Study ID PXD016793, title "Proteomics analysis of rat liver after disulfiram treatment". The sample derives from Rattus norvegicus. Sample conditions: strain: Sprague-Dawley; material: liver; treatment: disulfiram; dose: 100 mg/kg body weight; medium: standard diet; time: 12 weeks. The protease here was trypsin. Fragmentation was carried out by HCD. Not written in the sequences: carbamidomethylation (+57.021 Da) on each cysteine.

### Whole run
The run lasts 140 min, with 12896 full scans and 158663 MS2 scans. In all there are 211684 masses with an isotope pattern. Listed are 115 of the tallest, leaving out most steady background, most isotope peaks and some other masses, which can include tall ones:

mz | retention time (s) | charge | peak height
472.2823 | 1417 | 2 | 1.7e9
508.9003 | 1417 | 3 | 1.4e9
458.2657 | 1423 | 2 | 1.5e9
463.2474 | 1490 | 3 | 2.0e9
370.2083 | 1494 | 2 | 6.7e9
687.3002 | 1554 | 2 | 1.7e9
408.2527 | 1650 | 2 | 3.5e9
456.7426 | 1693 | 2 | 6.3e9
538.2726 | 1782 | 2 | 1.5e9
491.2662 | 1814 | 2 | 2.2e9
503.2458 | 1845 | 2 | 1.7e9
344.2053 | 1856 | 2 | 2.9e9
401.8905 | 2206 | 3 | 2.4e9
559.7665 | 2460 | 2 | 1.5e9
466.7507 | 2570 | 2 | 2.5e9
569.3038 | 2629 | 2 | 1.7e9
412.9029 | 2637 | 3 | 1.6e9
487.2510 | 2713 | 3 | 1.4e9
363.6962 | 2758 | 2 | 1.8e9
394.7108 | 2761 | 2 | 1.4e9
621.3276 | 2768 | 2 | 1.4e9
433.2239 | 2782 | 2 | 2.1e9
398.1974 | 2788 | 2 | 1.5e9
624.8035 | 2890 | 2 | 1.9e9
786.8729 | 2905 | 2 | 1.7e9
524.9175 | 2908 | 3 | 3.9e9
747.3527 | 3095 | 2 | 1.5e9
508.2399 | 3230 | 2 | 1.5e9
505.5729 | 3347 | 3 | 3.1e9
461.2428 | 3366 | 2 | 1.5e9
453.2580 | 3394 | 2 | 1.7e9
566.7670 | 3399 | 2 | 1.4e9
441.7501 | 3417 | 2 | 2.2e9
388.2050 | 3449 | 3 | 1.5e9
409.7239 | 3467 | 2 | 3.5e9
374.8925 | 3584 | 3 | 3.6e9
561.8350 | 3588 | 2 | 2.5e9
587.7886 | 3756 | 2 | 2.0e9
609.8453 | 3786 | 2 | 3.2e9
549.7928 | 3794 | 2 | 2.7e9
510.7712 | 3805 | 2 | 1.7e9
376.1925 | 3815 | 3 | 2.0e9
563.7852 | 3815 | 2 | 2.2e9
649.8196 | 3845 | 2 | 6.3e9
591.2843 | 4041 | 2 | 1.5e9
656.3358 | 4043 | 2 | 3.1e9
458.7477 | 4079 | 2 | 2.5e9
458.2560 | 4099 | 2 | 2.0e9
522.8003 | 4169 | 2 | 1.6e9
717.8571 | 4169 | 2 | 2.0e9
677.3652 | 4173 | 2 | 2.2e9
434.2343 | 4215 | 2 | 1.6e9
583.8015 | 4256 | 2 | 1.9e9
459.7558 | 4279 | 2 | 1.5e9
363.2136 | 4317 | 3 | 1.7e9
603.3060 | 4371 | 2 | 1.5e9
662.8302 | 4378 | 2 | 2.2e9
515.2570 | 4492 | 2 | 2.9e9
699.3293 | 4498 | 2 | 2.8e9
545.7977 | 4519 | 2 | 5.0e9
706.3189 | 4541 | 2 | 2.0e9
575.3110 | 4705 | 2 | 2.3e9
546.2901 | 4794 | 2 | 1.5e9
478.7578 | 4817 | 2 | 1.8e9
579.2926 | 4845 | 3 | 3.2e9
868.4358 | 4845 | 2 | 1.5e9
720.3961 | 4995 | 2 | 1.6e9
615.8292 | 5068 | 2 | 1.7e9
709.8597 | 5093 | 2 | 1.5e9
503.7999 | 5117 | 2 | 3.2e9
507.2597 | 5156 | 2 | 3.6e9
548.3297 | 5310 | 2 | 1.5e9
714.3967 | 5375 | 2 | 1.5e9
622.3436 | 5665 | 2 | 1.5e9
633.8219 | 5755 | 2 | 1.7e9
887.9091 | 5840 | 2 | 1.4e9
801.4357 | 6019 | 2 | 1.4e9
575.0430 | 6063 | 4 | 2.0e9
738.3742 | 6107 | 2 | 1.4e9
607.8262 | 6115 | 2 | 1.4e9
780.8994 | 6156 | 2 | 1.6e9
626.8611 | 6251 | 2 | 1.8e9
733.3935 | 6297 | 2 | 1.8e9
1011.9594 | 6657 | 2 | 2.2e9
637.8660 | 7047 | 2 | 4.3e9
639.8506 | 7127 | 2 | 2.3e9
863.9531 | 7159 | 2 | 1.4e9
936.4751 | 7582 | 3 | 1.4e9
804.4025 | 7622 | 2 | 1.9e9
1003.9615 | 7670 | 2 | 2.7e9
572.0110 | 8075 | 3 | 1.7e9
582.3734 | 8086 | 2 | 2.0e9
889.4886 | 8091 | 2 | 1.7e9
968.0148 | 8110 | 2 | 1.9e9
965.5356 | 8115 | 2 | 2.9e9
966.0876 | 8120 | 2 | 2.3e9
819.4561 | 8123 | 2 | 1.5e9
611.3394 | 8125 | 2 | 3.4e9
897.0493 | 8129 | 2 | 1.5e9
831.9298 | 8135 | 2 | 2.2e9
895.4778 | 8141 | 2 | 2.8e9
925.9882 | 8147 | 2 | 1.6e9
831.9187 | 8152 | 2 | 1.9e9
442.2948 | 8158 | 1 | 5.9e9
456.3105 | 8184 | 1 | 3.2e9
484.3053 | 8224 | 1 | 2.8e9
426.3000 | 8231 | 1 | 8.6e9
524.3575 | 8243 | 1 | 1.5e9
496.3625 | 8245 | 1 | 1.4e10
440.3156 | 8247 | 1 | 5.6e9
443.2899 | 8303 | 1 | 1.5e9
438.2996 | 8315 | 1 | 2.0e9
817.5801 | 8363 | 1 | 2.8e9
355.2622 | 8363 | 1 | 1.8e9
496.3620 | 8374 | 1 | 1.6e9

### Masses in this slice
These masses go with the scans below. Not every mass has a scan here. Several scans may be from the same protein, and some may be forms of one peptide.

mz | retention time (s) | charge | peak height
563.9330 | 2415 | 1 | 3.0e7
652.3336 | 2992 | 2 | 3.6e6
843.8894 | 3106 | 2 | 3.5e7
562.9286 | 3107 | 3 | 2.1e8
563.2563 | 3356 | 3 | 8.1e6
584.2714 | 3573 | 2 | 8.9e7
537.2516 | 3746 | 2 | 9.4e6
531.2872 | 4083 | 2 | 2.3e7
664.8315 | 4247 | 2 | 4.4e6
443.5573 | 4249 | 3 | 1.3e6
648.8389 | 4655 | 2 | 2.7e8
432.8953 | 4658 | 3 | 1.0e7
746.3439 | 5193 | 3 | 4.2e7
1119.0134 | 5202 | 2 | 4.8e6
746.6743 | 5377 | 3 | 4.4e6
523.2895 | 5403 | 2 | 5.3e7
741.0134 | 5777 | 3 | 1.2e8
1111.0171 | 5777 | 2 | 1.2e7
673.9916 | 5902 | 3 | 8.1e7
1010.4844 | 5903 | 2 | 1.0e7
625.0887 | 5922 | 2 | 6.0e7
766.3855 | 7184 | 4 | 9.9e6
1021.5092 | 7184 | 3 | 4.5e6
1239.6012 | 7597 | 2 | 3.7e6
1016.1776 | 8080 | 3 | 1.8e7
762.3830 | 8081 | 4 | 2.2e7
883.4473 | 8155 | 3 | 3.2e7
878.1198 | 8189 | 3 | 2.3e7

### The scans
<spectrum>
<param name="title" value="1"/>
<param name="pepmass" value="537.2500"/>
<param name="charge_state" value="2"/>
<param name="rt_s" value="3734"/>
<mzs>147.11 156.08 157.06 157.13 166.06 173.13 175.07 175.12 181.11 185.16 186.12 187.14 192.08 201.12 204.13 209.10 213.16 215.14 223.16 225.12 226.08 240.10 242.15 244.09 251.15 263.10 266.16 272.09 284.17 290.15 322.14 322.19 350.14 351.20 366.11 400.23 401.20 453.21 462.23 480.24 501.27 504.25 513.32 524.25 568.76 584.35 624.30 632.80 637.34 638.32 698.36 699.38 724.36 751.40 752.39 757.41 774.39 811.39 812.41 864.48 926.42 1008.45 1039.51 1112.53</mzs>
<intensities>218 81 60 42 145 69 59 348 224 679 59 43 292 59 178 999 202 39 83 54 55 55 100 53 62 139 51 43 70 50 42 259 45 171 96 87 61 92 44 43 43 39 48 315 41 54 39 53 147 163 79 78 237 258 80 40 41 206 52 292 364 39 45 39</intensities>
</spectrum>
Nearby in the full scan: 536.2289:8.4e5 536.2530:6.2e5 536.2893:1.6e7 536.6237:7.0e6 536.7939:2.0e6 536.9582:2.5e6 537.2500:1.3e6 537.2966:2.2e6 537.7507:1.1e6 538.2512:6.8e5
Annotated peaks:
m/z 175.12: y1+
m/z 263.10: b2+
m/z 290.15: y2+
m/z 322.14: a3+
m/z 350.14: b3+
m/z 453.21: y3+
m/z 524.25: y4+
m/z 637.34: y5+
m/z 724.36: y6+
m/z 811.39: y7+
m/z 926.42: y8+
Peptide call: FN(+0.98)SSIAYDR, secure, 99%

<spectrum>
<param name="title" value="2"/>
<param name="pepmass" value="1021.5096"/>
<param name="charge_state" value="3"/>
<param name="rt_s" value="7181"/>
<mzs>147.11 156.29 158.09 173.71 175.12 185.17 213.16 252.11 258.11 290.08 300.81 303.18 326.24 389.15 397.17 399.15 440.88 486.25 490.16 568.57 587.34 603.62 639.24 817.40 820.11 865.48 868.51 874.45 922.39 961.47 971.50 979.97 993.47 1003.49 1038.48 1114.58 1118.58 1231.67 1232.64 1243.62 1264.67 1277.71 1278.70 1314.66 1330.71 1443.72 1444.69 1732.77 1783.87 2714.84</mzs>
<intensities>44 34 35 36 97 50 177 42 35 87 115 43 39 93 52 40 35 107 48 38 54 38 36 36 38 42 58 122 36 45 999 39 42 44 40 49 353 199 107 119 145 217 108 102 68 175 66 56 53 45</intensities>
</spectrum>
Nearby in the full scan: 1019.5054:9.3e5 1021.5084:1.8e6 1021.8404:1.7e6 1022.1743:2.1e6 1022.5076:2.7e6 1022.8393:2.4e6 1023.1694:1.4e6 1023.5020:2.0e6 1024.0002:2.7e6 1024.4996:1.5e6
Annotated peaks:
m/z 158.09: y1-NH3+
m/z 175.12: y1+
m/z 185.17: a2+
m/z 213.16: b2+
m/z 290.08: int EC
m/z 303.18: y2+
m/z 326.24: b3+
m/z 389.15: int CEV
m/z 486.25: y8++
m/z 490.16: int EAEC
m/z 874.45: y7+
m/z 971.50: y8+
m/z 1114.58: b10+
m/z 1118.58: y9+
m/z 1231.67: y10+
m/z 1243.62: b11+
m/z 1314.66: b12+
m/z 1330.71: y11+
m/z 1443.72: b13+
m/z 1444.69: b25++
m/z 1732.77: b15+
Peptide call: VLIEAM(+15.99)VDRAEAECEVLFPGYTHLQR, secure, 99%

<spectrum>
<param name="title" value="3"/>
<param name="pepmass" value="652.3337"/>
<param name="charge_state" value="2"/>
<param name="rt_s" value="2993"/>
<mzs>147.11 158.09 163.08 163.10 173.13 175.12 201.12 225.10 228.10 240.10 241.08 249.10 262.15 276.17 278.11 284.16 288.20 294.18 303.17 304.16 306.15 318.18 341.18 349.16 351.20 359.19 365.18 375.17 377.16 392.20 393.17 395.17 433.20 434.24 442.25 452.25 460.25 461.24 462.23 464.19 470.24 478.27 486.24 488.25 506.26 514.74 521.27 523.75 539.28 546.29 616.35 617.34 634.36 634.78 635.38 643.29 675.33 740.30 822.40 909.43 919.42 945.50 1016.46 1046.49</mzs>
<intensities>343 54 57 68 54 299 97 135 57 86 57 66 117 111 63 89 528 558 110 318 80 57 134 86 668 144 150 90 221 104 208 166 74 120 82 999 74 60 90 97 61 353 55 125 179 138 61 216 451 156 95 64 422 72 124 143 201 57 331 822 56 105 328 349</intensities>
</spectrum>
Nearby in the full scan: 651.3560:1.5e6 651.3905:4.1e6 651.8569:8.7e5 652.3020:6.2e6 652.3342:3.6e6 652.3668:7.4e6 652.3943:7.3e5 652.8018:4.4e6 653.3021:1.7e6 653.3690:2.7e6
Annotated peaks: nothing assigned
Peptide call: not identified

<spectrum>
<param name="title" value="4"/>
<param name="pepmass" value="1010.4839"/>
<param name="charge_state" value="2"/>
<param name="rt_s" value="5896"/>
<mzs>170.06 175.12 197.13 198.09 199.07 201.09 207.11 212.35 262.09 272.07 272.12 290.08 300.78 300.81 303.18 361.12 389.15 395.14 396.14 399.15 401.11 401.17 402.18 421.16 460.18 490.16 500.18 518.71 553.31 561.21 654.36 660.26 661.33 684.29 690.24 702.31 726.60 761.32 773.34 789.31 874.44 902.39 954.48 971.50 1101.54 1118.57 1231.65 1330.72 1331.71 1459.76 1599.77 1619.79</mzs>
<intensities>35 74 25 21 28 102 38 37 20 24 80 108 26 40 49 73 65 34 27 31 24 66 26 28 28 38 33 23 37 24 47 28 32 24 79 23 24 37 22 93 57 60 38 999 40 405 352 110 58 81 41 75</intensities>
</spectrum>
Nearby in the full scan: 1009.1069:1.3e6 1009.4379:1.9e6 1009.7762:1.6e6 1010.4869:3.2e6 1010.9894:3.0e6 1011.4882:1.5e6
Against scan 2, the neutral mass is about 1042.55 Da lighter. Shared peaks include scan 2's y1+, y2+, y7+, y8+, y9+, y10+ and y11+. Moved by the same mass: that scan's b13+ to 401.17 (b4+ here).
Annotated peaks:
m/z 175.12: y1+
m/z 201.09: b2+
m/z 262.09: int EC-CO
m/z 272.07: int EC-H2O
m/z 272.12: b3+
m/z 290.08: int EC
m/z 303.18: y2+
m/z 361.12: int AEC
m/z 389.15: int CEV
m/z 401.17: b4+
m/z 402.18: int YTH
m/z 490.16: int EAEC
m/z 553.31: y4+
m/z 654.36: y5+
m/z 690.24: b6+
m/z 789.31: b7+
m/z 874.44: y7+
m/z 902.39: b8+
m/z 954.48: y8-NH3+
m/z 971.50: y8+
m/z 1101.54: y9-NH3+
m/z 1118.57: y9+
m/z 1231.65: y10+
m/z 1330.72: y11+
m/z 1459.76: y12+
m/z 1619.79: y13+
Peptide call: AEAECEVLFPGYTHLQR, secure, 99%

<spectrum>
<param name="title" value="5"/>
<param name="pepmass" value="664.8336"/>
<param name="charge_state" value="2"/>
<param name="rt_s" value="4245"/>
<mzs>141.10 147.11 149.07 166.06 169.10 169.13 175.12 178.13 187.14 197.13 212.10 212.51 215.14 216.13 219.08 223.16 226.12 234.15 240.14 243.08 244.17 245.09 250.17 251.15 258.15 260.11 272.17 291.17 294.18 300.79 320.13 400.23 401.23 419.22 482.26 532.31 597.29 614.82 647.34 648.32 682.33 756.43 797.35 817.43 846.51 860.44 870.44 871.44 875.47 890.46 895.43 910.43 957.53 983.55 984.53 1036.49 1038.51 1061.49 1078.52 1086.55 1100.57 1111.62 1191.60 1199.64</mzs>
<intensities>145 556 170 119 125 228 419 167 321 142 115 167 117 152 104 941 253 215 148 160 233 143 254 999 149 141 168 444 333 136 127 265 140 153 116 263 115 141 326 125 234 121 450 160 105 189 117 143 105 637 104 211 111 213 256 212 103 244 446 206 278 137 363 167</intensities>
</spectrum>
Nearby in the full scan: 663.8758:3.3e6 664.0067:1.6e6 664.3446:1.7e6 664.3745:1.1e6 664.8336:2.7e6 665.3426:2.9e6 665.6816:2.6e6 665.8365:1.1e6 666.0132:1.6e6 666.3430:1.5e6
Annotated peaks:
m/z 147.11: y1+
m/z 216.13: y2-H2O+
m/z 223.16: a2+
m/z 234.15: y2+
m/z 251.15: b2+
m/z 258.15: y5-NH3++
m/z 291.17: y3+
m/z 419.22: y4+
m/z 532.31: y5+
m/z 647.34: y6+
m/z 682.33: b5+
m/z 797.35: b6+
m/z 860.44: y8+
m/z 910.43: b7+
m/z 1038.51: b8+
m/z 1061.49: y9-NH3+
m/z 1078.52: y9+
m/z 1191.60: y10+
Peptide call: HLW(+31.99)NVDLQGSK, probable, 90%

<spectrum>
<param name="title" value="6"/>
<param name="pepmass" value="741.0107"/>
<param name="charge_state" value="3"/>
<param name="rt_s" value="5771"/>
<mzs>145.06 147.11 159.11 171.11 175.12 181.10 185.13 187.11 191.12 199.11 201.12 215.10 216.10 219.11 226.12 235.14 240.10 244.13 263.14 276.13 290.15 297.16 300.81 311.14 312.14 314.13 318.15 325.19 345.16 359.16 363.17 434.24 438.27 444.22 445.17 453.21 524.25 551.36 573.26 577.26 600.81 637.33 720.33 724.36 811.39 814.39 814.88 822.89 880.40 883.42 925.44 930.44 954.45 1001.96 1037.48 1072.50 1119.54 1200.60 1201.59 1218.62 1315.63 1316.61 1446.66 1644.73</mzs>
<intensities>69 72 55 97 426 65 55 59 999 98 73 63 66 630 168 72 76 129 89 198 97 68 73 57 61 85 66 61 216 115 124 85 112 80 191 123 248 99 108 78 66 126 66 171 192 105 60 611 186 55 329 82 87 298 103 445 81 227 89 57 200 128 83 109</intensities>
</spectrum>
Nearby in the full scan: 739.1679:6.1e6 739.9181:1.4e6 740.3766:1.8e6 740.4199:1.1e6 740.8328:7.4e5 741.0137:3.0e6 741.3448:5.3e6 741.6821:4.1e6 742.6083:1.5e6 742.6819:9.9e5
Against scan 1, this peptide measures about 1147.52 Da heavier. Recurring here: scan 1's y1+, y2+, y3+, y4+, y5+, y6+ and y7+.
Annotated peaks:
m/z 145.06: int GS
m/z 159.11: int SV-CO
m/z 171.11: int PT-CO
m/z 175.12: y1+
m/z 181.10: int PT-H2O
m/z 187.11: int SV
m/z 191.12: a2+
m/z 199.11: int PT
m/z 201.12: int SI
m/z 215.10: int VD
m/z 216.10: int AGS
m/z 219.11: b2+
m/z 244.13: int DK
m/z 276.13: b3+
m/z 290.15: y2+
m/z 314.13: int DPT
m/z 345.16: b4-H2O+
m/z 359.16: int GSVD
m/z 363.17: b4+
m/z 444.22: b5-H2O+
m/z 445.17: int DPTM
m/z 453.21: y3+
m/z 524.25: y4+
m/z 577.26: b6+
m/z 600.81: y10++
m/z 637.33: y5+
m/z 724.36: y6+
m/z 811.39: y7+
m/z 822.89: y14++
m/z 880.40: y15++
m/z 925.44: y8+
m/z 1001.96: y18++
m/z 1037.48: y19++
m/z 1072.50: y9+
m/z 1200.60: y10+
m/z 1315.63: y11+
m/z 1446.66: y12+
Peptide call: FAGSVDPTMDKFNSSIAYDR, secure, 99%

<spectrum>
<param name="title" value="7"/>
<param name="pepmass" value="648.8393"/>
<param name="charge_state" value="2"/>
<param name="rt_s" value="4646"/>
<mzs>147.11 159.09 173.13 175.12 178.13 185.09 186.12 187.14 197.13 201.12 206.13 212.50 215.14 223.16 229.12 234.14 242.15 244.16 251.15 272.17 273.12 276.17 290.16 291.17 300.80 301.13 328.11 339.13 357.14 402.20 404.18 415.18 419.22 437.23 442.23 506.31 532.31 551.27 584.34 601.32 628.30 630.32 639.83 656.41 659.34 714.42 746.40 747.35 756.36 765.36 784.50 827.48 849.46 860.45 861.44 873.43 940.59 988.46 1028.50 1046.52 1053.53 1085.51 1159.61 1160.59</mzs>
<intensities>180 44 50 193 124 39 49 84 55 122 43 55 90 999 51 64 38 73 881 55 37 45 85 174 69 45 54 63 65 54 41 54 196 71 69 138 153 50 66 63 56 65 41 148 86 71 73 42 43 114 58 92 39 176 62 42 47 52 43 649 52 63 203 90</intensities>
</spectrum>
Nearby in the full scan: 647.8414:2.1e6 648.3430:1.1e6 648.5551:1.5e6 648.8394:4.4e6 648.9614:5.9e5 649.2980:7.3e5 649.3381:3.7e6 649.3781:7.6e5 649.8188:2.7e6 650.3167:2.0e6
Relative to scan 5, this peptide measures about 31.99 Da lighter. Recurring here: that scan's b2+, y1+, y2+, y3+, y4+, y5+ and y8+. Shifted by that mass: that scan's b6+ to 765.36, y9+ to 1046.52, y10+ to 1159.61.
Annotated peaks:
m/z 147.11: y1+
m/z 159.09: imm(W)
m/z 223.16: a2+
m/z 234.14: y2+
m/z 242.15: int LQ
m/z 251.15: b2+
m/z 273.12: int QGS
m/z 291.17: y3+
m/z 301.13: int WN
m/z 402.20: y4-NH3+
m/z 419.22: y4+
m/z 437.23: b3+
m/z 442.23: int NVDL
m/z 532.31: y5+
m/z 551.27: b4+
m/z 639.83: prec-H2O++
m/z 746.40: y7+
m/z 747.35: b6-H2O+
m/z 765.36: b6+
m/z 860.45: y8+
m/z 1028.50: y9-H2O+
m/z 1046.52: y9+
m/z 1159.61: y10+
Peptide call: HLWNVDLQGSK, secure, 99%
Probably mixed in: DLEGVKPAVLTR [z=2] - y1+ 175.12, b2+ 229.12, y2+ 276.17, b4+ 415.18, y6+ 656.41, y7+ 784.50, y9+ 940.59

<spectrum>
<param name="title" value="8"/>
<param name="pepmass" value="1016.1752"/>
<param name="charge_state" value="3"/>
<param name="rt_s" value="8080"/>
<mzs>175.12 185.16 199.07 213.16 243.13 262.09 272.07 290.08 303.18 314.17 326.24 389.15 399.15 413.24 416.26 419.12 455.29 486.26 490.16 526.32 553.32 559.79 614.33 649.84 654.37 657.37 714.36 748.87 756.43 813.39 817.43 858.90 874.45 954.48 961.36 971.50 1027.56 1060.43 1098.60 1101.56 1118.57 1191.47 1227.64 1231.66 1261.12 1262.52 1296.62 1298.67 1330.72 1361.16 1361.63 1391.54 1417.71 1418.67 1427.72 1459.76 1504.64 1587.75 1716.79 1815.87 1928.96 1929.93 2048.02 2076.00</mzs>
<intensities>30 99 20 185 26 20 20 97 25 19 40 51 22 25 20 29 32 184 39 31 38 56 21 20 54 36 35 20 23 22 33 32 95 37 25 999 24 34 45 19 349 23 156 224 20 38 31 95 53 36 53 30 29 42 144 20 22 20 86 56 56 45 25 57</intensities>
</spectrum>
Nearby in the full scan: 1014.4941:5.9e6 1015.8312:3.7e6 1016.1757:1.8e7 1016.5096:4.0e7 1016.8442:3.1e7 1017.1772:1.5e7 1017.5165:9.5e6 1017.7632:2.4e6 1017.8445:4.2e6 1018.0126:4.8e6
Relative to scan 2, this peptide measures about 16.00 Da lighter. The peaks in common include that scan's y1+, y2+, y7+, y8+, y8++, y9+, y10+ and y11+. Moved by the same mass: scan 2's b10+ to 1098.60, b11+ to 1227.64, b12+ to 1298.67, b13+ to 1427.72, b15+ to 1716.79.
Annotated peaks:
m/z 175.12: y1+
m/z 185.16: a2+
m/z 213.16: b2+
m/z 243.13: int IE
m/z 262.09: int EC-CO
m/z 272.07: int EC-H2O
m/z 290.08: int EC
m/z 303.18: y2+
m/z 314.17: int IEA
m/z 326.24: b3+
m/z 389.15: int CEV
m/z 416.26: y3+
m/z 419.12: int ECE
m/z 455.29: b4+
m/z 486.26: y8++
m/z 490.16: int EAEC
m/z 526.32: b5+
m/z 553.32: y4+
m/z 559.79: y9++
m/z 614.33: b11++
m/z 649.84: b12++
m/z 654.37: y5+
m/z 657.37: b6+
m/z 714.36: b13++
m/z 756.43: b7+
m/z 817.43: y6+
m/z 858.90: b15++
m/z 874.45: y7+
m/z 954.48: y8-NH3+
m/z 971.50: y8+
m/z 1027.56: b9+
m/z 1098.60: b10+
m/z 1101.56: y9-NH3+
m/z 1118.57: y9+
m/z 1227.64: b11+
m/z 1231.66: y10+
m/z 1296.62: y22++
m/z 1298.67: b12+
m/z 1330.72: y11+
m/z 1361.16: y23++
m/z 1427.72: b13+
m/z 1459.76: y12+
m/z 1587.75: b14+
m/z 1716.79: b15+
m/z 1815.87: b16+
m/z 1928.96: b17+
m/z 2048.02: a18+
m/z 2076.00: b18+
Peptide call: VLIEAMVDRAEAECEVLFPGYTHLQR, secure, 99%

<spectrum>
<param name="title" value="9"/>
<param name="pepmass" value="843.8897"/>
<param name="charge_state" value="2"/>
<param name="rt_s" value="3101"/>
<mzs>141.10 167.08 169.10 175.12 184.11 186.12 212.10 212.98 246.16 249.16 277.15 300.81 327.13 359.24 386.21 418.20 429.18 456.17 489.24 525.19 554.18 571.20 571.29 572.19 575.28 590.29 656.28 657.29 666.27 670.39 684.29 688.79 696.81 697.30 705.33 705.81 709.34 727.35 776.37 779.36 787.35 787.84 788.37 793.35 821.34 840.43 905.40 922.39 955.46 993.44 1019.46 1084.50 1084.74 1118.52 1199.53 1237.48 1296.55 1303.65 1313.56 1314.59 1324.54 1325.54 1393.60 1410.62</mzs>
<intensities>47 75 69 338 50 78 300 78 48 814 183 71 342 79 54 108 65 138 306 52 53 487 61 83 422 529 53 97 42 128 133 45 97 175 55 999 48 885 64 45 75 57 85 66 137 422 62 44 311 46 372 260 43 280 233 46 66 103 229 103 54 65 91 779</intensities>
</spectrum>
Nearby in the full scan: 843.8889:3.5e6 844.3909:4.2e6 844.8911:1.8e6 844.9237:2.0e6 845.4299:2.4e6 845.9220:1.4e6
Annotated peaks:
m/z 175.12: y1+
m/z 184.11: int PN-CO
m/z 212.10: int PN
m/z 249.16: a2+
m/z 277.15: b2+
m/z 327.13: int PND
m/z 418.20: y3+
m/z 456.17: int PNDE
m/z 489.24: y4+
m/z 571.20: int PNDED
m/z 590.29: y5+
m/z 657.29: y11++
m/z 684.29: int PNDEDI
m/z 696.81: y12-H2O++
m/z 697.30: y12-NH3++
m/z 705.81: y12++
m/z 709.34: y6-H2O+
m/z 727.35: y6+
m/z 787.35: y13++
m/z 840.43: y7+
m/z 955.46: y8+
m/z 1084.50: y9+
m/z 1199.53: y10+
m/z 1296.55: y11-NH3+
m/z 1313.56: y11+
m/z 1393.60: y12-NH3+
m/z 1410.62: y12+
Peptide call: LYPNDEDIHTANER, secure, 99%

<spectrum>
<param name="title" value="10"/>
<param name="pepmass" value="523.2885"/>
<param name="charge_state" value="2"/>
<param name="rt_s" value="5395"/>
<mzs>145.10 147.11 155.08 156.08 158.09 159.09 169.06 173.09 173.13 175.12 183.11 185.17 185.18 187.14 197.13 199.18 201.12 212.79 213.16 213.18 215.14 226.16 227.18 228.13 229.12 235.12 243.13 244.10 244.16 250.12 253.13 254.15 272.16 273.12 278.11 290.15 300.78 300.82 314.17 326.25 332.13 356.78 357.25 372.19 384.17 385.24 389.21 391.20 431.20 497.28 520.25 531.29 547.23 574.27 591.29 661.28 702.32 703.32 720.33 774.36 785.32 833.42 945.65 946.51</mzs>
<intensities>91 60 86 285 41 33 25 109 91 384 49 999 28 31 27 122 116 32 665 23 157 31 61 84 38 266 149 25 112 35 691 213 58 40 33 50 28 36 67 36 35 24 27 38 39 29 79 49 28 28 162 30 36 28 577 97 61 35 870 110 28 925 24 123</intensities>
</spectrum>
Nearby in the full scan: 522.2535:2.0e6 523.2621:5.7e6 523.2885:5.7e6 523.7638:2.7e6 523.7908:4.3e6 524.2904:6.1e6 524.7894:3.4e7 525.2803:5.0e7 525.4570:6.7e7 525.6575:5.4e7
Against scan 8, the neutral mass is about 2000.94 Da lighter. Recurring here: scan 8's b2+, b3+ and y1+.
Annotated peaks:
m/z 158.09: y1-NH3+
m/z 175.12: y1+
m/z 185.17: a2+
m/z 199.18: int LI-CO
m/z 213.16: b2+
m/z 215.14: int IE-CO
m/z 227.18: int LI
m/z 243.13: int IE
m/z 273.12: y2-NH3+
m/z 290.15: y2+
m/z 314.17: int IEA
m/z 326.25: b3+
m/z 332.13: int EAM
m/z 372.19: y3-NH3+
m/z 389.21: y3+
m/z 431.20: int EAMV
m/z 520.25: y4+
m/z 574.27: y5-NH3+
m/z 591.29: y5+
m/z 702.32: y6-H2O+
m/z 720.33: y6+
m/z 833.42: y7+
m/z 946.51: y8+
Peptide call: VLIEAMVDR, secure, 99%

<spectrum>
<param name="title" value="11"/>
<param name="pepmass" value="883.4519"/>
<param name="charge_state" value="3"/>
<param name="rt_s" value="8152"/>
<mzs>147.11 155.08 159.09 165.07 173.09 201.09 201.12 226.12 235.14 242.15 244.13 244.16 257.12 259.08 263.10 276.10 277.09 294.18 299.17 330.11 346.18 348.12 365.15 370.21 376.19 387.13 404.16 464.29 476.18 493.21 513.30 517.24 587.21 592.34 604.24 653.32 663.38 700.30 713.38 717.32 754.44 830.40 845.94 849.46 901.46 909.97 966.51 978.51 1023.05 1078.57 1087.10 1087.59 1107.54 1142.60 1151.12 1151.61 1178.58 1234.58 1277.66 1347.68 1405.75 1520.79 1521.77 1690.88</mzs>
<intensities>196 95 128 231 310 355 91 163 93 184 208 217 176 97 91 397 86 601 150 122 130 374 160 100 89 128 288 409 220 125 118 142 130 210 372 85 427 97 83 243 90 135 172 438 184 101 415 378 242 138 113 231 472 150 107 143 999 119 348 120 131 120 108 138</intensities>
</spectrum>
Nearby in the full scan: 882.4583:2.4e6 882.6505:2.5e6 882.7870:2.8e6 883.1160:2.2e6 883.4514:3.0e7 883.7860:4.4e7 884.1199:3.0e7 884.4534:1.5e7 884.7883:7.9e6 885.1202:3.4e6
Annotated peaks:
m/z 147.11: y1+
m/z 159.09: imm(W)
m/z 173.09: a2+
m/z 201.09: b2+
m/z 242.15: int QI
m/z 244.13: int DK
m/z 257.12: int QQ
m/z 259.08: int EM(+15.99)-H2O
m/z 276.10: int M(+15.99)Q
m/z 277.09: int EM(+15.99)
m/z 294.18: y2+
m/z 299.17: int LQG
m/z 330.11: b3-H2O+
m/z 348.12: b3+
m/z 370.21: int QQI
m/z 404.16: int M(+15.99)QQ
m/z 464.29: y4+
m/z 476.18: b4+
m/z 517.24: int M(+15.99)QQI
m/z 587.21: b5-NH3+
m/z 592.34: y5+
m/z 604.24: b5+
m/z 653.32: b6-CH4SO+
m/z 663.38: y6+
m/z 700.30: b6-NH3+
m/z 717.32: b6+
m/z 830.40: b7+
m/z 845.94: y15++
m/z 849.46: y7+
m/z 901.46: y16-NH3++
m/z 909.97: y16++
m/z 966.51: y17++
m/z 978.51: y8+
m/z 1023.05: y18++
m/z 1078.57: y19-NH3++
m/z 1087.10: y19++
m/z 1087.59: y19++ M+1
m/z 1107.54: y9+
m/z 1142.60: y20-NH3++
m/z 1151.12: y20++
m/z 1178.58: y10+
m/z 1277.66: y11+
m/z 1405.75: y12+
m/z 1690.88: y15+
Peptide call: AEM(+15.99)QQILQGLDKVAEEWAQGIFK, secure, 99%

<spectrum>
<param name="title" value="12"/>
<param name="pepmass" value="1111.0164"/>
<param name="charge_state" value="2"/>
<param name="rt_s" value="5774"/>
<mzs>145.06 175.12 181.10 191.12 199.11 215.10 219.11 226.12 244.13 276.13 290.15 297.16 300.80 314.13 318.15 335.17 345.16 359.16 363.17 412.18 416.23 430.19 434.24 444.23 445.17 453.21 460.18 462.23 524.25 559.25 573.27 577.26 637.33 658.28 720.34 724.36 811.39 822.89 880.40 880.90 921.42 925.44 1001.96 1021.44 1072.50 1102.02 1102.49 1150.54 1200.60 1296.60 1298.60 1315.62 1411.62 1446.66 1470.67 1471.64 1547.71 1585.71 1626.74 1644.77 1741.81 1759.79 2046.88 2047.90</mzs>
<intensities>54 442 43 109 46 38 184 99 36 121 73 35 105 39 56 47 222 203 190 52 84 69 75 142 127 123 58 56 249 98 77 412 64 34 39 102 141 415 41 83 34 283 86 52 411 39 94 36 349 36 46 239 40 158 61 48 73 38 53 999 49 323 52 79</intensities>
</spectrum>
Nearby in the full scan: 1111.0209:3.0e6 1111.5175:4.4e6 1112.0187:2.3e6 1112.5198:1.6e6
The same neutral mass as scan 6, in a different charge state and at about the same time. Recurring here: scan 6's y8+, y9+, y10+, y11+, y12+, y14++, y15++ and y18++.
Annotated peaks:
m/z 145.06: int GS
m/z 175.12: y1+
m/z 181.10: int PT-H2O
m/z 191.12: a2+
m/z 199.11: int PT
m/z 215.10: int VD
m/z 219.11: b2+
m/z 244.13: int DK
m/z 276.13: b3+
m/z 290.15: y2+
m/z 314.13: int DPT
m/z 335.17: a4+
m/z 345.16: b4-H2O+
m/z 359.16: int GSVD
m/z 363.17: b4+
m/z 434.24: a5+
m/z 444.23: b5-H2O+
m/z 445.17: int DPTM
m/z 453.21: y3+
m/z 462.23: b5+
m/z 524.25: y4+
m/z 559.25: b6-H2O+
m/z 573.27: int PTMDK
m/z 577.26: b6+
m/z 637.33: y5+
m/z 720.34: int PTMDKF
m/z 724.36: y6+
m/z 811.39: y7+
m/z 822.89: y14++
m/z 880.40: y15++
m/z 880.90: y15++ M+1
m/z 921.42: y16-NH3++
m/z 925.44: y8+
m/z 1001.96: y18++
m/z 1072.50: y9+
m/z 1102.49: prec-NH3++
m/z 1200.60: y10+
m/z 1296.60: b12+
m/z 1298.60: y11-NH3+
m/z 1315.62: y11+
m/z 1446.66: y12+
m/z 1547.71: y13+
m/z 1644.77: y14+
m/z 1759.79: y15+
Peptide call: FAGSVDPTMDKFNSSIAYDR, secure, 99%

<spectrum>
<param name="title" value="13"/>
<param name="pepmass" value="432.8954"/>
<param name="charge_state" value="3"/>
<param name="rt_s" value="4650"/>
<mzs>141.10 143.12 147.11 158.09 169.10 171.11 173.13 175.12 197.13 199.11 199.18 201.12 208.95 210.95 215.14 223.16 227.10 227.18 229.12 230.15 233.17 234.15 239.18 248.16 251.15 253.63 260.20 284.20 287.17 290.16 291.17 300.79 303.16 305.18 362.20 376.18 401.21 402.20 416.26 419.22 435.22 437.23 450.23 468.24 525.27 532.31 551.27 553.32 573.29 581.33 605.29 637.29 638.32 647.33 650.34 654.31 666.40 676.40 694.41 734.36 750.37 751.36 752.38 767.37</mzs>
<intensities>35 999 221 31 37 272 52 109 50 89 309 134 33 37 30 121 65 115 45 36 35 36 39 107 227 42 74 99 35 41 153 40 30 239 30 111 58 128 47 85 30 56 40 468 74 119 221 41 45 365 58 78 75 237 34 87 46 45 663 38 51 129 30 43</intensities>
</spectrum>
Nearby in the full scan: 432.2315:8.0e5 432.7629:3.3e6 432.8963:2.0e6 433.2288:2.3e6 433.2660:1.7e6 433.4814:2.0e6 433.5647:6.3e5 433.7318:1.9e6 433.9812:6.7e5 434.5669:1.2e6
Same neutral mass as scan 7, at another charge and at about the same time. Recurring here: scan 7's b2+, b3+, b4+, y1+, y2+, y3+, y4+ and y5+.
Annotated peaks:
m/z 147.11: y1+
m/z 223.16: a2+
m/z 234.15: y2+
m/z 251.15: b2+
m/z 291.17: y3+
m/z 401.21: y4-H2O+
m/z 402.20: y4-NH3+
m/z 419.22: y4+
m/z 437.23: b3+
m/z 532.31: y5+
m/z 551.27: b4+
m/z 647.33: y6+
m/z 650.34: b5+
Peptide call: HLWNVDLQGSK, secure, 99%

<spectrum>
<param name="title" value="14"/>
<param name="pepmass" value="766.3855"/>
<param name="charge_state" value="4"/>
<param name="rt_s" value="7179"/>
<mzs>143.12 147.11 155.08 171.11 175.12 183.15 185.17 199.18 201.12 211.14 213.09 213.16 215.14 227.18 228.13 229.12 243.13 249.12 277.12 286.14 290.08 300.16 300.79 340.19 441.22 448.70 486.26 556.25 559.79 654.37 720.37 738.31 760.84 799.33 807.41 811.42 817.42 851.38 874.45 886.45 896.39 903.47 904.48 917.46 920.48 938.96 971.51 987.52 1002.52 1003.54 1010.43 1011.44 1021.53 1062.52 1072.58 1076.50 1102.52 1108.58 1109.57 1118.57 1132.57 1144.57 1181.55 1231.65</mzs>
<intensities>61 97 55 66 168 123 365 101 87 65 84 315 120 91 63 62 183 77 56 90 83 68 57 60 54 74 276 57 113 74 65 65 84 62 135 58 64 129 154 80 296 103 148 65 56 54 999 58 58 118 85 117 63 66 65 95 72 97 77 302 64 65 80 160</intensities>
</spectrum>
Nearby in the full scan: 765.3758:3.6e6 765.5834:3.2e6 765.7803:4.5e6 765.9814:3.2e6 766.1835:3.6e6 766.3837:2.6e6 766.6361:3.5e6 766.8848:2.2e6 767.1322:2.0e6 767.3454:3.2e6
Same neutral mass as scan 2, at another charge and at about the same time. Shared peaks include scan 2's b2+, y1+, y7+, y8+, y8++, y9+ and y10+.
Annotated peaks:
m/z 175.12: y1+
m/z 185.17: a2+
m/z 213.16: b2+
m/z 486.26: y8++
m/z 556.25: int PGYTH
m/z 559.79: y9++
m/z 654.37: y5+
m/z 817.42: y6+
m/z 874.45: y7+
m/z 971.51: y8+
m/z 1118.57: y9+
m/z 1231.65: y10+
Peptide call: VLIEAM(+15.99)VDRAEAECEVLFPGYTHLQR, probable, 90%

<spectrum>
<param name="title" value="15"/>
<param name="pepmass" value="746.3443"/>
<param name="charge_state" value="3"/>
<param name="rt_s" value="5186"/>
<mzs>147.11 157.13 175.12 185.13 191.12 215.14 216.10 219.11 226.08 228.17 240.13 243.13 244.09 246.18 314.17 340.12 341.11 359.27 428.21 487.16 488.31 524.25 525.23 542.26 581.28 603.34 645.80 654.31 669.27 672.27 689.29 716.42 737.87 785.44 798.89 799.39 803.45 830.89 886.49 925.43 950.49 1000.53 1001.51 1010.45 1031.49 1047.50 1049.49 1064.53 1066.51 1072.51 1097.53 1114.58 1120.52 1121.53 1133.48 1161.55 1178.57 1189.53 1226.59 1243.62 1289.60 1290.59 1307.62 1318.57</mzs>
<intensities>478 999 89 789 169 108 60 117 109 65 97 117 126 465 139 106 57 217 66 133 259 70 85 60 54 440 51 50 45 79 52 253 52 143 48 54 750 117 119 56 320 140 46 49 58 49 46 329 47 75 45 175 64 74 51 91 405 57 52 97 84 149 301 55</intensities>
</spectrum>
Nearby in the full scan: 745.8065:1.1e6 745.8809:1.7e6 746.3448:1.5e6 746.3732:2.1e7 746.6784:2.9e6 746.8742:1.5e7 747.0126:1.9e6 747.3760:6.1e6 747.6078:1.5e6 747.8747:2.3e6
Relative to scan 12, the neutral mass is about 15.99 Da heavier. Recurring here: that scan's b2+, y1+, y4+, y8+ and y9+. Shifted by that mass, divided by the ion's charge: scan 12's y14++ to 830.89.
Annotated peaks:
m/z 175.12: y1+
m/z 191.12: a2+
m/z 219.11: b2+
m/z 524.25: y4+
m/z 798.89: y14-CH4SO++
m/z 799.39: y14-CH4SO++ M+1
m/z 830.89: y14++
m/z 925.43: y8+
m/z 1072.51: y9+
Peptide call: FAGSVDPTM(+15.99)DKFNSSIAYDR, probable, 90%
Probably mixed in: ALENNM(+15.99)SLDEIVK [z=2] - y1+ 147.11, b2+ 185.13, y2+ 246.18, b3+ 314.17, y3+ 359.27, b4+ 428.21, y4+ 488.31, b5+ 542.26, y5+ 603.34, b6+ 689.29, y6+ 716.42, y7+ 803.45, y8+ 950.49, y9+ 1064.53, b10+ 1133.48, y10+ 1178.57, y11+ 1307.62

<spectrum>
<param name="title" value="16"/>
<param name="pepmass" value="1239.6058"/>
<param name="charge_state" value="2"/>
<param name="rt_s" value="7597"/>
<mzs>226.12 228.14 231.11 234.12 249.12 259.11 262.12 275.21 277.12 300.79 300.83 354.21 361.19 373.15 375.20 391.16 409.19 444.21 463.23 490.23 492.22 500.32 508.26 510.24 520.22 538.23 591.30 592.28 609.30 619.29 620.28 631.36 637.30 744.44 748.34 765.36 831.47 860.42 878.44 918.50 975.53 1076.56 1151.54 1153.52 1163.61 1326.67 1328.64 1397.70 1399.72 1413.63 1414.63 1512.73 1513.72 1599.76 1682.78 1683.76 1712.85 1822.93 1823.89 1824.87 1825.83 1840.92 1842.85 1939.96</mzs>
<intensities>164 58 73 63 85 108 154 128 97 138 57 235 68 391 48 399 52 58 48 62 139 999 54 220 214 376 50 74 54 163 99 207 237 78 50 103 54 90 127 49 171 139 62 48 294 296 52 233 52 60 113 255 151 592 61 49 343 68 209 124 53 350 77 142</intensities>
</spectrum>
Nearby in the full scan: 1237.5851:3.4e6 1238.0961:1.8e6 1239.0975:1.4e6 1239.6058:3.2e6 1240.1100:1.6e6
Annotated peaks:
m/z 226.12: int PQ
m/z 228.14: int VQ
m/z 234.12: int FN-CO
m/z 249.12: a2+
m/z 259.11: b2-H2O+
m/z 262.12: int FN
m/z 275.21: y2+
m/z 277.12: b2+
m/z 354.21: int PQK
m/z 361.19: int NFV
m/z 373.15: b3-H2O+
m/z 375.20: int FVQ
m/z 391.16: b3+
m/z 409.19: int FNF
m/z 444.21: int QLSD
m/z 500.32: y4+
m/z 510.24: a4+
m/z 520.22: b4-H2O+
m/z 538.23: b4+
m/z 609.30: a5+
m/z 619.29: b5-H2O+
m/z 631.36: y5+
m/z 637.30: b5+
m/z 744.44: y6+
m/z 748.34: b6-NH3+
m/z 765.36: b6+
m/z 831.47: y7+
m/z 860.42: b7-H2O+
m/z 878.44: b7+
m/z 918.50: y8+
m/z 975.53: y9+
m/z 1076.56: y10+
m/z 1151.54: b10+
m/z 1163.61: y11+
m/z 1326.67: y12+
m/z 1397.70: y13+
m/z 1512.73: y14+
m/z 1599.76: y15+
m/z 1712.85: y16+
m/z 1823.89: y17-NH3+
m/z 1840.92: y17+
m/z 1939.96: y18+
Peptide call: EFNFVQLSDAYSTGSSLMPQKK as its M+1 isotope, secure, 99%

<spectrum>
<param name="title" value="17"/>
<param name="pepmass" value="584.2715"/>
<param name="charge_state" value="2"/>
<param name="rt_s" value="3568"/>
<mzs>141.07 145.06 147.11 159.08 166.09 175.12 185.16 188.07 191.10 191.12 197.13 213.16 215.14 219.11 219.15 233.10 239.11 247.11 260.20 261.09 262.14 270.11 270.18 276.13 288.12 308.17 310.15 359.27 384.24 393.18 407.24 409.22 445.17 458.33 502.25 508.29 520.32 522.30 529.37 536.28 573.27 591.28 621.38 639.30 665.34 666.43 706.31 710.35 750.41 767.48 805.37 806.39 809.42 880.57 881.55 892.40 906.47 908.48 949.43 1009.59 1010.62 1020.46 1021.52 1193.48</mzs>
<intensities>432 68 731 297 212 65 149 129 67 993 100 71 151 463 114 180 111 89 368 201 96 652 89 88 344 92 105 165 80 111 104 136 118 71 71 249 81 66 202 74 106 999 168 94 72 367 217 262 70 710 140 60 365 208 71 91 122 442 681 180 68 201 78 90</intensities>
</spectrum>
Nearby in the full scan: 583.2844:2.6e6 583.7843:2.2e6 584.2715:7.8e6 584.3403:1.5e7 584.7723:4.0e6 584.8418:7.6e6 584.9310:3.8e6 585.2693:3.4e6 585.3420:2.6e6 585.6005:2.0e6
Compared with scan 6, this peptide measures about 1053.48 Da lighter. Recurring here: that scan's b2+ and b3+. Moved by the same mass: that scan's y11+ to 262.14 (y2+ here), y12+ to 393.18 (y3+ here).
Annotated peaks:
m/z 147.11: y1+
m/z 191.12: a2+
m/z 219.11: b2+
m/z 262.14: y2+
m/z 276.13: b3+
m/z 393.18: y3+
m/z 445.17: int DPTM
m/z 573.27: y5-H2O+
m/z 591.28: y5+
m/z 706.31: y6+
m/z 805.37: y7+
m/z 892.40: y8+
m/z 949.43: y9+
m/z 1020.46: y10+
Peptide call: FAGSVDPTMDK, secure, 99%

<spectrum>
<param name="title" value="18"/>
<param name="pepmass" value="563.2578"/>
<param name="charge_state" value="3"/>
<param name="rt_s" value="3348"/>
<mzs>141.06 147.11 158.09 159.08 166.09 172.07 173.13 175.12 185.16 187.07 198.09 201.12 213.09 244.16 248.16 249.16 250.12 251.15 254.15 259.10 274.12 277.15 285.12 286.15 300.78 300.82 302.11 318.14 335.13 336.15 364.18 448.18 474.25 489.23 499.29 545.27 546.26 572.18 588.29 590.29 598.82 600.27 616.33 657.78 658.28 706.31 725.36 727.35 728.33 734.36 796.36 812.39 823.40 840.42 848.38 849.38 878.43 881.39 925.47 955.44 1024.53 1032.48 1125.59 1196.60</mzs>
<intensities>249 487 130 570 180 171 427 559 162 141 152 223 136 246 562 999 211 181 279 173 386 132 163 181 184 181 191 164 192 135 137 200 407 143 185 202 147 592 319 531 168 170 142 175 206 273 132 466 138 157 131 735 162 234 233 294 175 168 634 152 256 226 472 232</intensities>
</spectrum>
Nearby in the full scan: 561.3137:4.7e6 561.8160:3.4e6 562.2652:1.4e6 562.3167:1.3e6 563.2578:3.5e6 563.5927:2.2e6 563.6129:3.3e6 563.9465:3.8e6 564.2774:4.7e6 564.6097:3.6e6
Relative to scan 9, this peptide measures about 0.99 Da heavier. Recurring here: that scan's b2+, y1+, y5+, y6+, y7+ and y8+. Shifted by that mass, divided by the ion's charge: scan 9's y11++ to 657.78, y12++ to 706.31.
Annotated peaks:
m/z 158.09: y1-NH3+
m/z 175.12: y1+
m/z 249.16: a2+
m/z 277.15: b2+
m/z 286.15: y2-H2O+
m/z 364.18: y6++
m/z 489.23: b4+
m/z 572.18: int PN(+0.98)DED
m/z 590.29: y5+
m/z 600.27: b10++
m/z 657.78: y11++
m/z 658.28: y11++ M+1
m/z 706.31: y12++
m/z 727.35: y6+
m/z 823.40: y7-NH3+
m/z 840.42: y7+
m/z 955.44: y8+
Peptide call: LYPN(+0.98)DEDIHTANER, secure, 98%

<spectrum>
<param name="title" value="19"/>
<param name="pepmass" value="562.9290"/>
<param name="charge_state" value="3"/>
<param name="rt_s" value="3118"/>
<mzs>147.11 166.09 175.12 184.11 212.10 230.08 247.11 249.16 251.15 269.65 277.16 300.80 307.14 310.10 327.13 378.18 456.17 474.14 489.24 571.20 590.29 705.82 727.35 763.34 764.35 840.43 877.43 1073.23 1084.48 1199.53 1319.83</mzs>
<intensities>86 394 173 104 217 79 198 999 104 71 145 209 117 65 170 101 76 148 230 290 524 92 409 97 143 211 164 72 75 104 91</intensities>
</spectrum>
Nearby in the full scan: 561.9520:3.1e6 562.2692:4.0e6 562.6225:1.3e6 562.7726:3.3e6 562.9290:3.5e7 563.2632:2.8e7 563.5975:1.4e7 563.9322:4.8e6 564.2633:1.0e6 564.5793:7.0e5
Same neutral mass as scan 9, in a different charge state and at about the same time. Shared peaks include that scan's y1+, y4+, y5+, y6+, y7+, y9+, y10+ and y12++.
Annotated peaks:
m/z 175.12: y1+
m/z 184.11: int PN-CO
m/z 212.10: int PN
m/z 249.16: a2+
m/z 251.15: int IH
m/z 277.16: b2+
m/z 327.13: int PND
m/z 456.17: int PNDE
m/z 474.14: int NDED
m/z 489.24: y4+
m/z 571.20: int PNDED
m/z 590.29: y5+
m/z 705.82: y12++
m/z 727.35: y6+
m/z 840.43: y7+
m/z 1084.48: y9+
m/z 1199.53: y10+
Peptide call: LYPNDEDIHTANER, secure, 99%

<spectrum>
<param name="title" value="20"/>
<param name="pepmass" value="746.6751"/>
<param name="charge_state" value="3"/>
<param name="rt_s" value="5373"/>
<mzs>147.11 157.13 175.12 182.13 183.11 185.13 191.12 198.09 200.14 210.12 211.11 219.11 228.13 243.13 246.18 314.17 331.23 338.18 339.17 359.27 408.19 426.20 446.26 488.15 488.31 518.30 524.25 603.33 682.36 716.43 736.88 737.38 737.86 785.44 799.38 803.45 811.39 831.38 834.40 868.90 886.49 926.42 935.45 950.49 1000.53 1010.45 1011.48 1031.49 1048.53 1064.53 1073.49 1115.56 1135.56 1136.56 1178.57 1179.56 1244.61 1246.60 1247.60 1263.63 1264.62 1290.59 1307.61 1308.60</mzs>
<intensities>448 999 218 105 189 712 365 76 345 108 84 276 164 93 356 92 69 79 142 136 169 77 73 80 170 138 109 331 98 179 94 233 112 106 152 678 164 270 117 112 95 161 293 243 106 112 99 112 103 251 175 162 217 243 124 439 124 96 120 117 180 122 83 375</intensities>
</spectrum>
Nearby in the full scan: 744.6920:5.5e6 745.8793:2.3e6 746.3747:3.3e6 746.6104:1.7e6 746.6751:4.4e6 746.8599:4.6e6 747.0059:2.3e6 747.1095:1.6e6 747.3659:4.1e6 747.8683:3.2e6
Against scan 15, this peptide measures about 0.99 Da heavier. Recurring here: that scan's b2+, y1+ and y4+. Moved by the same mass, divided by the ion's charge: that scan's y8+ to 926.42, y9+ to 1073.49, y14++ to 831.38.
Annotated peaks:
m/z 175.12: y1+
m/z 191.12: a2+
m/z 219.11: b2+
m/z 524.25: y4+
m/z 799.38: y14-CH4SO++
m/z 811.39: y7+
m/z 831.38: y14++
m/z 926.42: y8+
m/z 1010.45: y18++
m/z 1073.49: y9+
Peptide call: FAGSVDPTM(+15.99)DKFN(+0.98)SSIAYDR, probable, 85%

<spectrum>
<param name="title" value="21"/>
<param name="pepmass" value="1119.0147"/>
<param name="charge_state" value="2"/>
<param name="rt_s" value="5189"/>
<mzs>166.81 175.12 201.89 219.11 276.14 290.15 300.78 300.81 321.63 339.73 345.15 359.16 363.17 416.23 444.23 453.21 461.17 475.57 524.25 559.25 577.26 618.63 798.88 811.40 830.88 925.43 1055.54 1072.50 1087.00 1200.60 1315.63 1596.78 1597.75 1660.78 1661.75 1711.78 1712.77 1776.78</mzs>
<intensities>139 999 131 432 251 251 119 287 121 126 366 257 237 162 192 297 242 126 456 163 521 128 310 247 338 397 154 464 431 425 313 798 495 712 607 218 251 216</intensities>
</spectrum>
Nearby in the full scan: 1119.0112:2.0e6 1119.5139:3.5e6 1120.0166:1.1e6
Same neutral mass as scan 15, at another charge and at about the same time. Recurring here: that scan's b2+, y1+, y4+, y8+, y9+ and y14++.
Annotated peaks:
m/z 175.12: y1+
m/z 219.11: b2+
m/z 276.14: b3+
m/z 290.15: y2+
m/z 345.15: b4-H2O+
m/z 359.16: int GSVD
m/z 363.17: b4+
m/z 444.23: b5-H2O+
m/z 453.21: y3+
m/z 461.17: int DPTM(+15.99)
m/z 524.25: y4+
m/z 559.25: b6-H2O+
m/z 577.26: b6+
m/z 798.88: y14-CH4SO++
m/z 811.40: y7+
m/z 830.88: y14++
m/z 925.43: y8+
m/z 1072.50: y9+
m/z 1200.60: y10+
m/z 1315.63: y11+
m/z 1596.78: y14-CH4SO+
m/z 1660.78: y14+
m/z 1711.78: y15-CH4SO+
Peptide call: FAGSVDPTM(+15.99)DKFNSSIAYDR, secure, 99%

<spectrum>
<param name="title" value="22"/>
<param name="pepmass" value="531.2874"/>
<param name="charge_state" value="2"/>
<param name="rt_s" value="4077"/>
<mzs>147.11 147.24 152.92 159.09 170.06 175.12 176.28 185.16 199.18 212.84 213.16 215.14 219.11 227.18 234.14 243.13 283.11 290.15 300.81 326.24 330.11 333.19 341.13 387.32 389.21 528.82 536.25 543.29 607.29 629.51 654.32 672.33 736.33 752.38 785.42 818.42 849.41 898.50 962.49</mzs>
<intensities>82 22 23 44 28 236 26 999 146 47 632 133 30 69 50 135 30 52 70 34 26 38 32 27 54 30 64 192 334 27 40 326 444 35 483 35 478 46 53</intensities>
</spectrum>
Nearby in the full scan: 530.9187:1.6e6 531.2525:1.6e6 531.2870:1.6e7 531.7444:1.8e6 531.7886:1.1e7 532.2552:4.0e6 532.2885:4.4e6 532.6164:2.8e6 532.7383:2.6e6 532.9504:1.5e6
Against scan 10, this peptide measures about 16.00 Da heavier. Shared peaks include scan 10's b2+, b3+, y1+, y2+ and y3+. Moved by the same mass: scan 10's y4+ to 536.25, y5+ to 607.29, y6+ to 736.33, y7+ to 849.41.
Annotated peaks:
m/z 175.12: y1+
m/z 185.16: a2+
m/z 199.18: int LI-CO
m/z 213.16: b2+
m/z 215.14: int IE-CO
m/z 227.18: int LI
m/z 243.13: int IE
m/z 290.15: y2+
m/z 326.24: b3+
m/z 389.21: y3+
m/z 536.25: y4+
m/z 543.29: y5-CH4SO+
m/z 607.29: y5+
m/z 672.33: y6-CH4SO+
m/z 736.33: y6+
m/z 785.42: y7-CH4SO+
m/z 849.41: y7+
m/z 898.50: y8-CH4SO+
Peptide call: VLIEAM(+15.99)VDR, secure, 99%

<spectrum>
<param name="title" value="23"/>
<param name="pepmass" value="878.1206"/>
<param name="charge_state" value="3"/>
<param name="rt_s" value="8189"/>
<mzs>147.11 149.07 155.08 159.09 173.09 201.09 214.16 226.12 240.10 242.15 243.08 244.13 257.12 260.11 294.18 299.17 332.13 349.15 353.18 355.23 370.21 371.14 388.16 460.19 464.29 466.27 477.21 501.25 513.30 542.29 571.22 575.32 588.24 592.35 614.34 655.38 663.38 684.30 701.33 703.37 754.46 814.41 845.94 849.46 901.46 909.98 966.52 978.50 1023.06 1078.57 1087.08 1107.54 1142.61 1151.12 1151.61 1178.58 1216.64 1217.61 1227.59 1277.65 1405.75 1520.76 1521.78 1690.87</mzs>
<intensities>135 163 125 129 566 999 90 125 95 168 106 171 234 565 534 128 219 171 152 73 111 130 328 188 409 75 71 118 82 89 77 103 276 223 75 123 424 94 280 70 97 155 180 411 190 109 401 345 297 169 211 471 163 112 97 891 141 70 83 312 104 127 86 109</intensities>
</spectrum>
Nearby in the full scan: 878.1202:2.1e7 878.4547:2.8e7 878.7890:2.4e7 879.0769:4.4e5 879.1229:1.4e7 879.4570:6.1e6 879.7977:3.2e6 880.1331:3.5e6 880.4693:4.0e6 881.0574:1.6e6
Compared with scan 11, this peptide measures about 15.99 Da lighter. Shared peaks include scan 11's y12+, y15+, y15++, y16++, y17++, y18++, y19++ and y20++. Moved by the same mass: that scan's b3+ to 332.13, b4+ to 460.19, b5+ to 588.24, b6+ to 701.33, b7+ to 814.41.
Annotated peaks:
m/z 147.11: y1+
m/z 159.09: imm(W)
m/z 173.09: a2+
m/z 201.09: b2+
m/z 214.16: int QI-CO
m/z 242.15: int QI
m/z 244.13: int DK
m/z 257.12: int QQ
m/z 260.11: int MQ
m/z 294.18: y2+
m/z 299.17: int LQG
m/z 332.13: b3+
m/z 355.23: int QIL
m/z 370.21: int QQI
m/z 388.16: int MQQ
m/z 460.19: b4+
m/z 464.29: y4+
m/z 501.25: int MQQI
m/z 571.22: b5-NH3+
m/z 575.32: y5-NH3+
m/z 588.24: b5+
m/z 592.35: y5+
m/z 663.38: y6+
m/z 684.30: b6-NH3+
m/z 701.33: b6+
m/z 703.37: y12++
m/z 814.41: b7+
m/z 845.94: y15++
m/z 849.46: y7+
m/z 901.46: y16-NH3++
m/z 909.98: y16++
m/z 966.52: y17++
m/z 978.50: y8+
m/z 1023.06: y18++
m/z 1078.57: y19-NH3++
m/z 1087.08: y19++
m/z 1107.54: y9+
m/z 1142.61: y20-NH3++
m/z 1151.12: y20++
m/z 1178.58: y10+
m/z 1216.64: y21++
m/z 1227.59: b11+
m/z 1277.65: y11+
m/z 1405.75: y12+
m/z 1690.87: y15+
Peptide call: AEMQQILQGLDKVAEEWAQGIFK, secure, 99%

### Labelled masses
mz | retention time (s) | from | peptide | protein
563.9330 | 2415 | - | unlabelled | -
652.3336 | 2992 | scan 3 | unlabelled | -
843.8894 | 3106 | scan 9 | LYPNDEDIHTANER | Asl
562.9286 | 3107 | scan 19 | LYPNDEDIHTANER | Asl
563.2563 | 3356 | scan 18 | LYPN(+0.98)DEDIHTANER | Asl
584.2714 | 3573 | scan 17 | FAGSVDPTMDK | Asl
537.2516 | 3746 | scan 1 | FN(+0.98)SSIAYDR | Asl
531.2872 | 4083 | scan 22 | VLIEAM(+15.99)VDR | Asl
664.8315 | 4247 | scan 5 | HLW(+31.99)NVDLQGSK | Asl
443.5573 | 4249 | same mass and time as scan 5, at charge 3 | HLW(+31.99)NVDLQGSK | Asl
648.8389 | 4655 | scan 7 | HLWNVDLQGSK | Asl
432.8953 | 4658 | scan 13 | HLWNVDLQGSK | Asl
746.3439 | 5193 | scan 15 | FAGSVDPTM(+15.99)DKFNSSIAYDR | Asl
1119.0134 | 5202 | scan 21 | FAGSVDPTM(+15.99)DKFNSSIAYDR | Asl
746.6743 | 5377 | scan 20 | FAGSVDPTM(+15.99)DKFN(+0.98)SSIAYDR | Asl
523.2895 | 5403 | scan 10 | VLIEAMVDR | Asl
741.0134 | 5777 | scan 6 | FAGSVDPTMDKFNSSIAYDR | Asl
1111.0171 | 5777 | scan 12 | FAGSVDPTMDKFNSSIAYDR | Asl
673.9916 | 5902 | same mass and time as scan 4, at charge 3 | AEAECEVLFPGYTHLQR | Asl
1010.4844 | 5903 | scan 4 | AEAECEVLFPGYTHLQR | Asl
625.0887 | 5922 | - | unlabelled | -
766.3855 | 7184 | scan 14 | VLIEAM(+15.99)VDRAEAECEVLFPGYTHLQR | Asl
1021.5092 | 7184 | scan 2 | VLIEAM(+15.99)VDRAEAECEVLFPGYTHLQR | Asl
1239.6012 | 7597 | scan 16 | EFNFVQLSDAYSTGSSLMPQKK as its M+1 isotope | Asl
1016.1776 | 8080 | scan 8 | VLIEAMVDRAEAECEVLFPGYTHLQR | Asl
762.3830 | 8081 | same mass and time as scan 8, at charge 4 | VLIEAMVDRAEAECEVLFPGYTHLQR | Asl
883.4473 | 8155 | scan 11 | AEM(+15.99)QQILQGLDKVAEEWAQGIFK | Asl
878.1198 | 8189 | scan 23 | AEMQQILQGLDKVAEEWAQGIFK | Asl

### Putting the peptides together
- Scans 1, 2, 4, 5, 6, 7, 8, 9, 10, 11, 12, 13, 14, 15, 16, 17, 18, 19, 20, 21, 22 and 23: 10 peptides of Argininosuccinate lyase (Asl, P20673). These scans cover residues 13-43, 58-94, 138-163 and 267-288 of its 461 residues.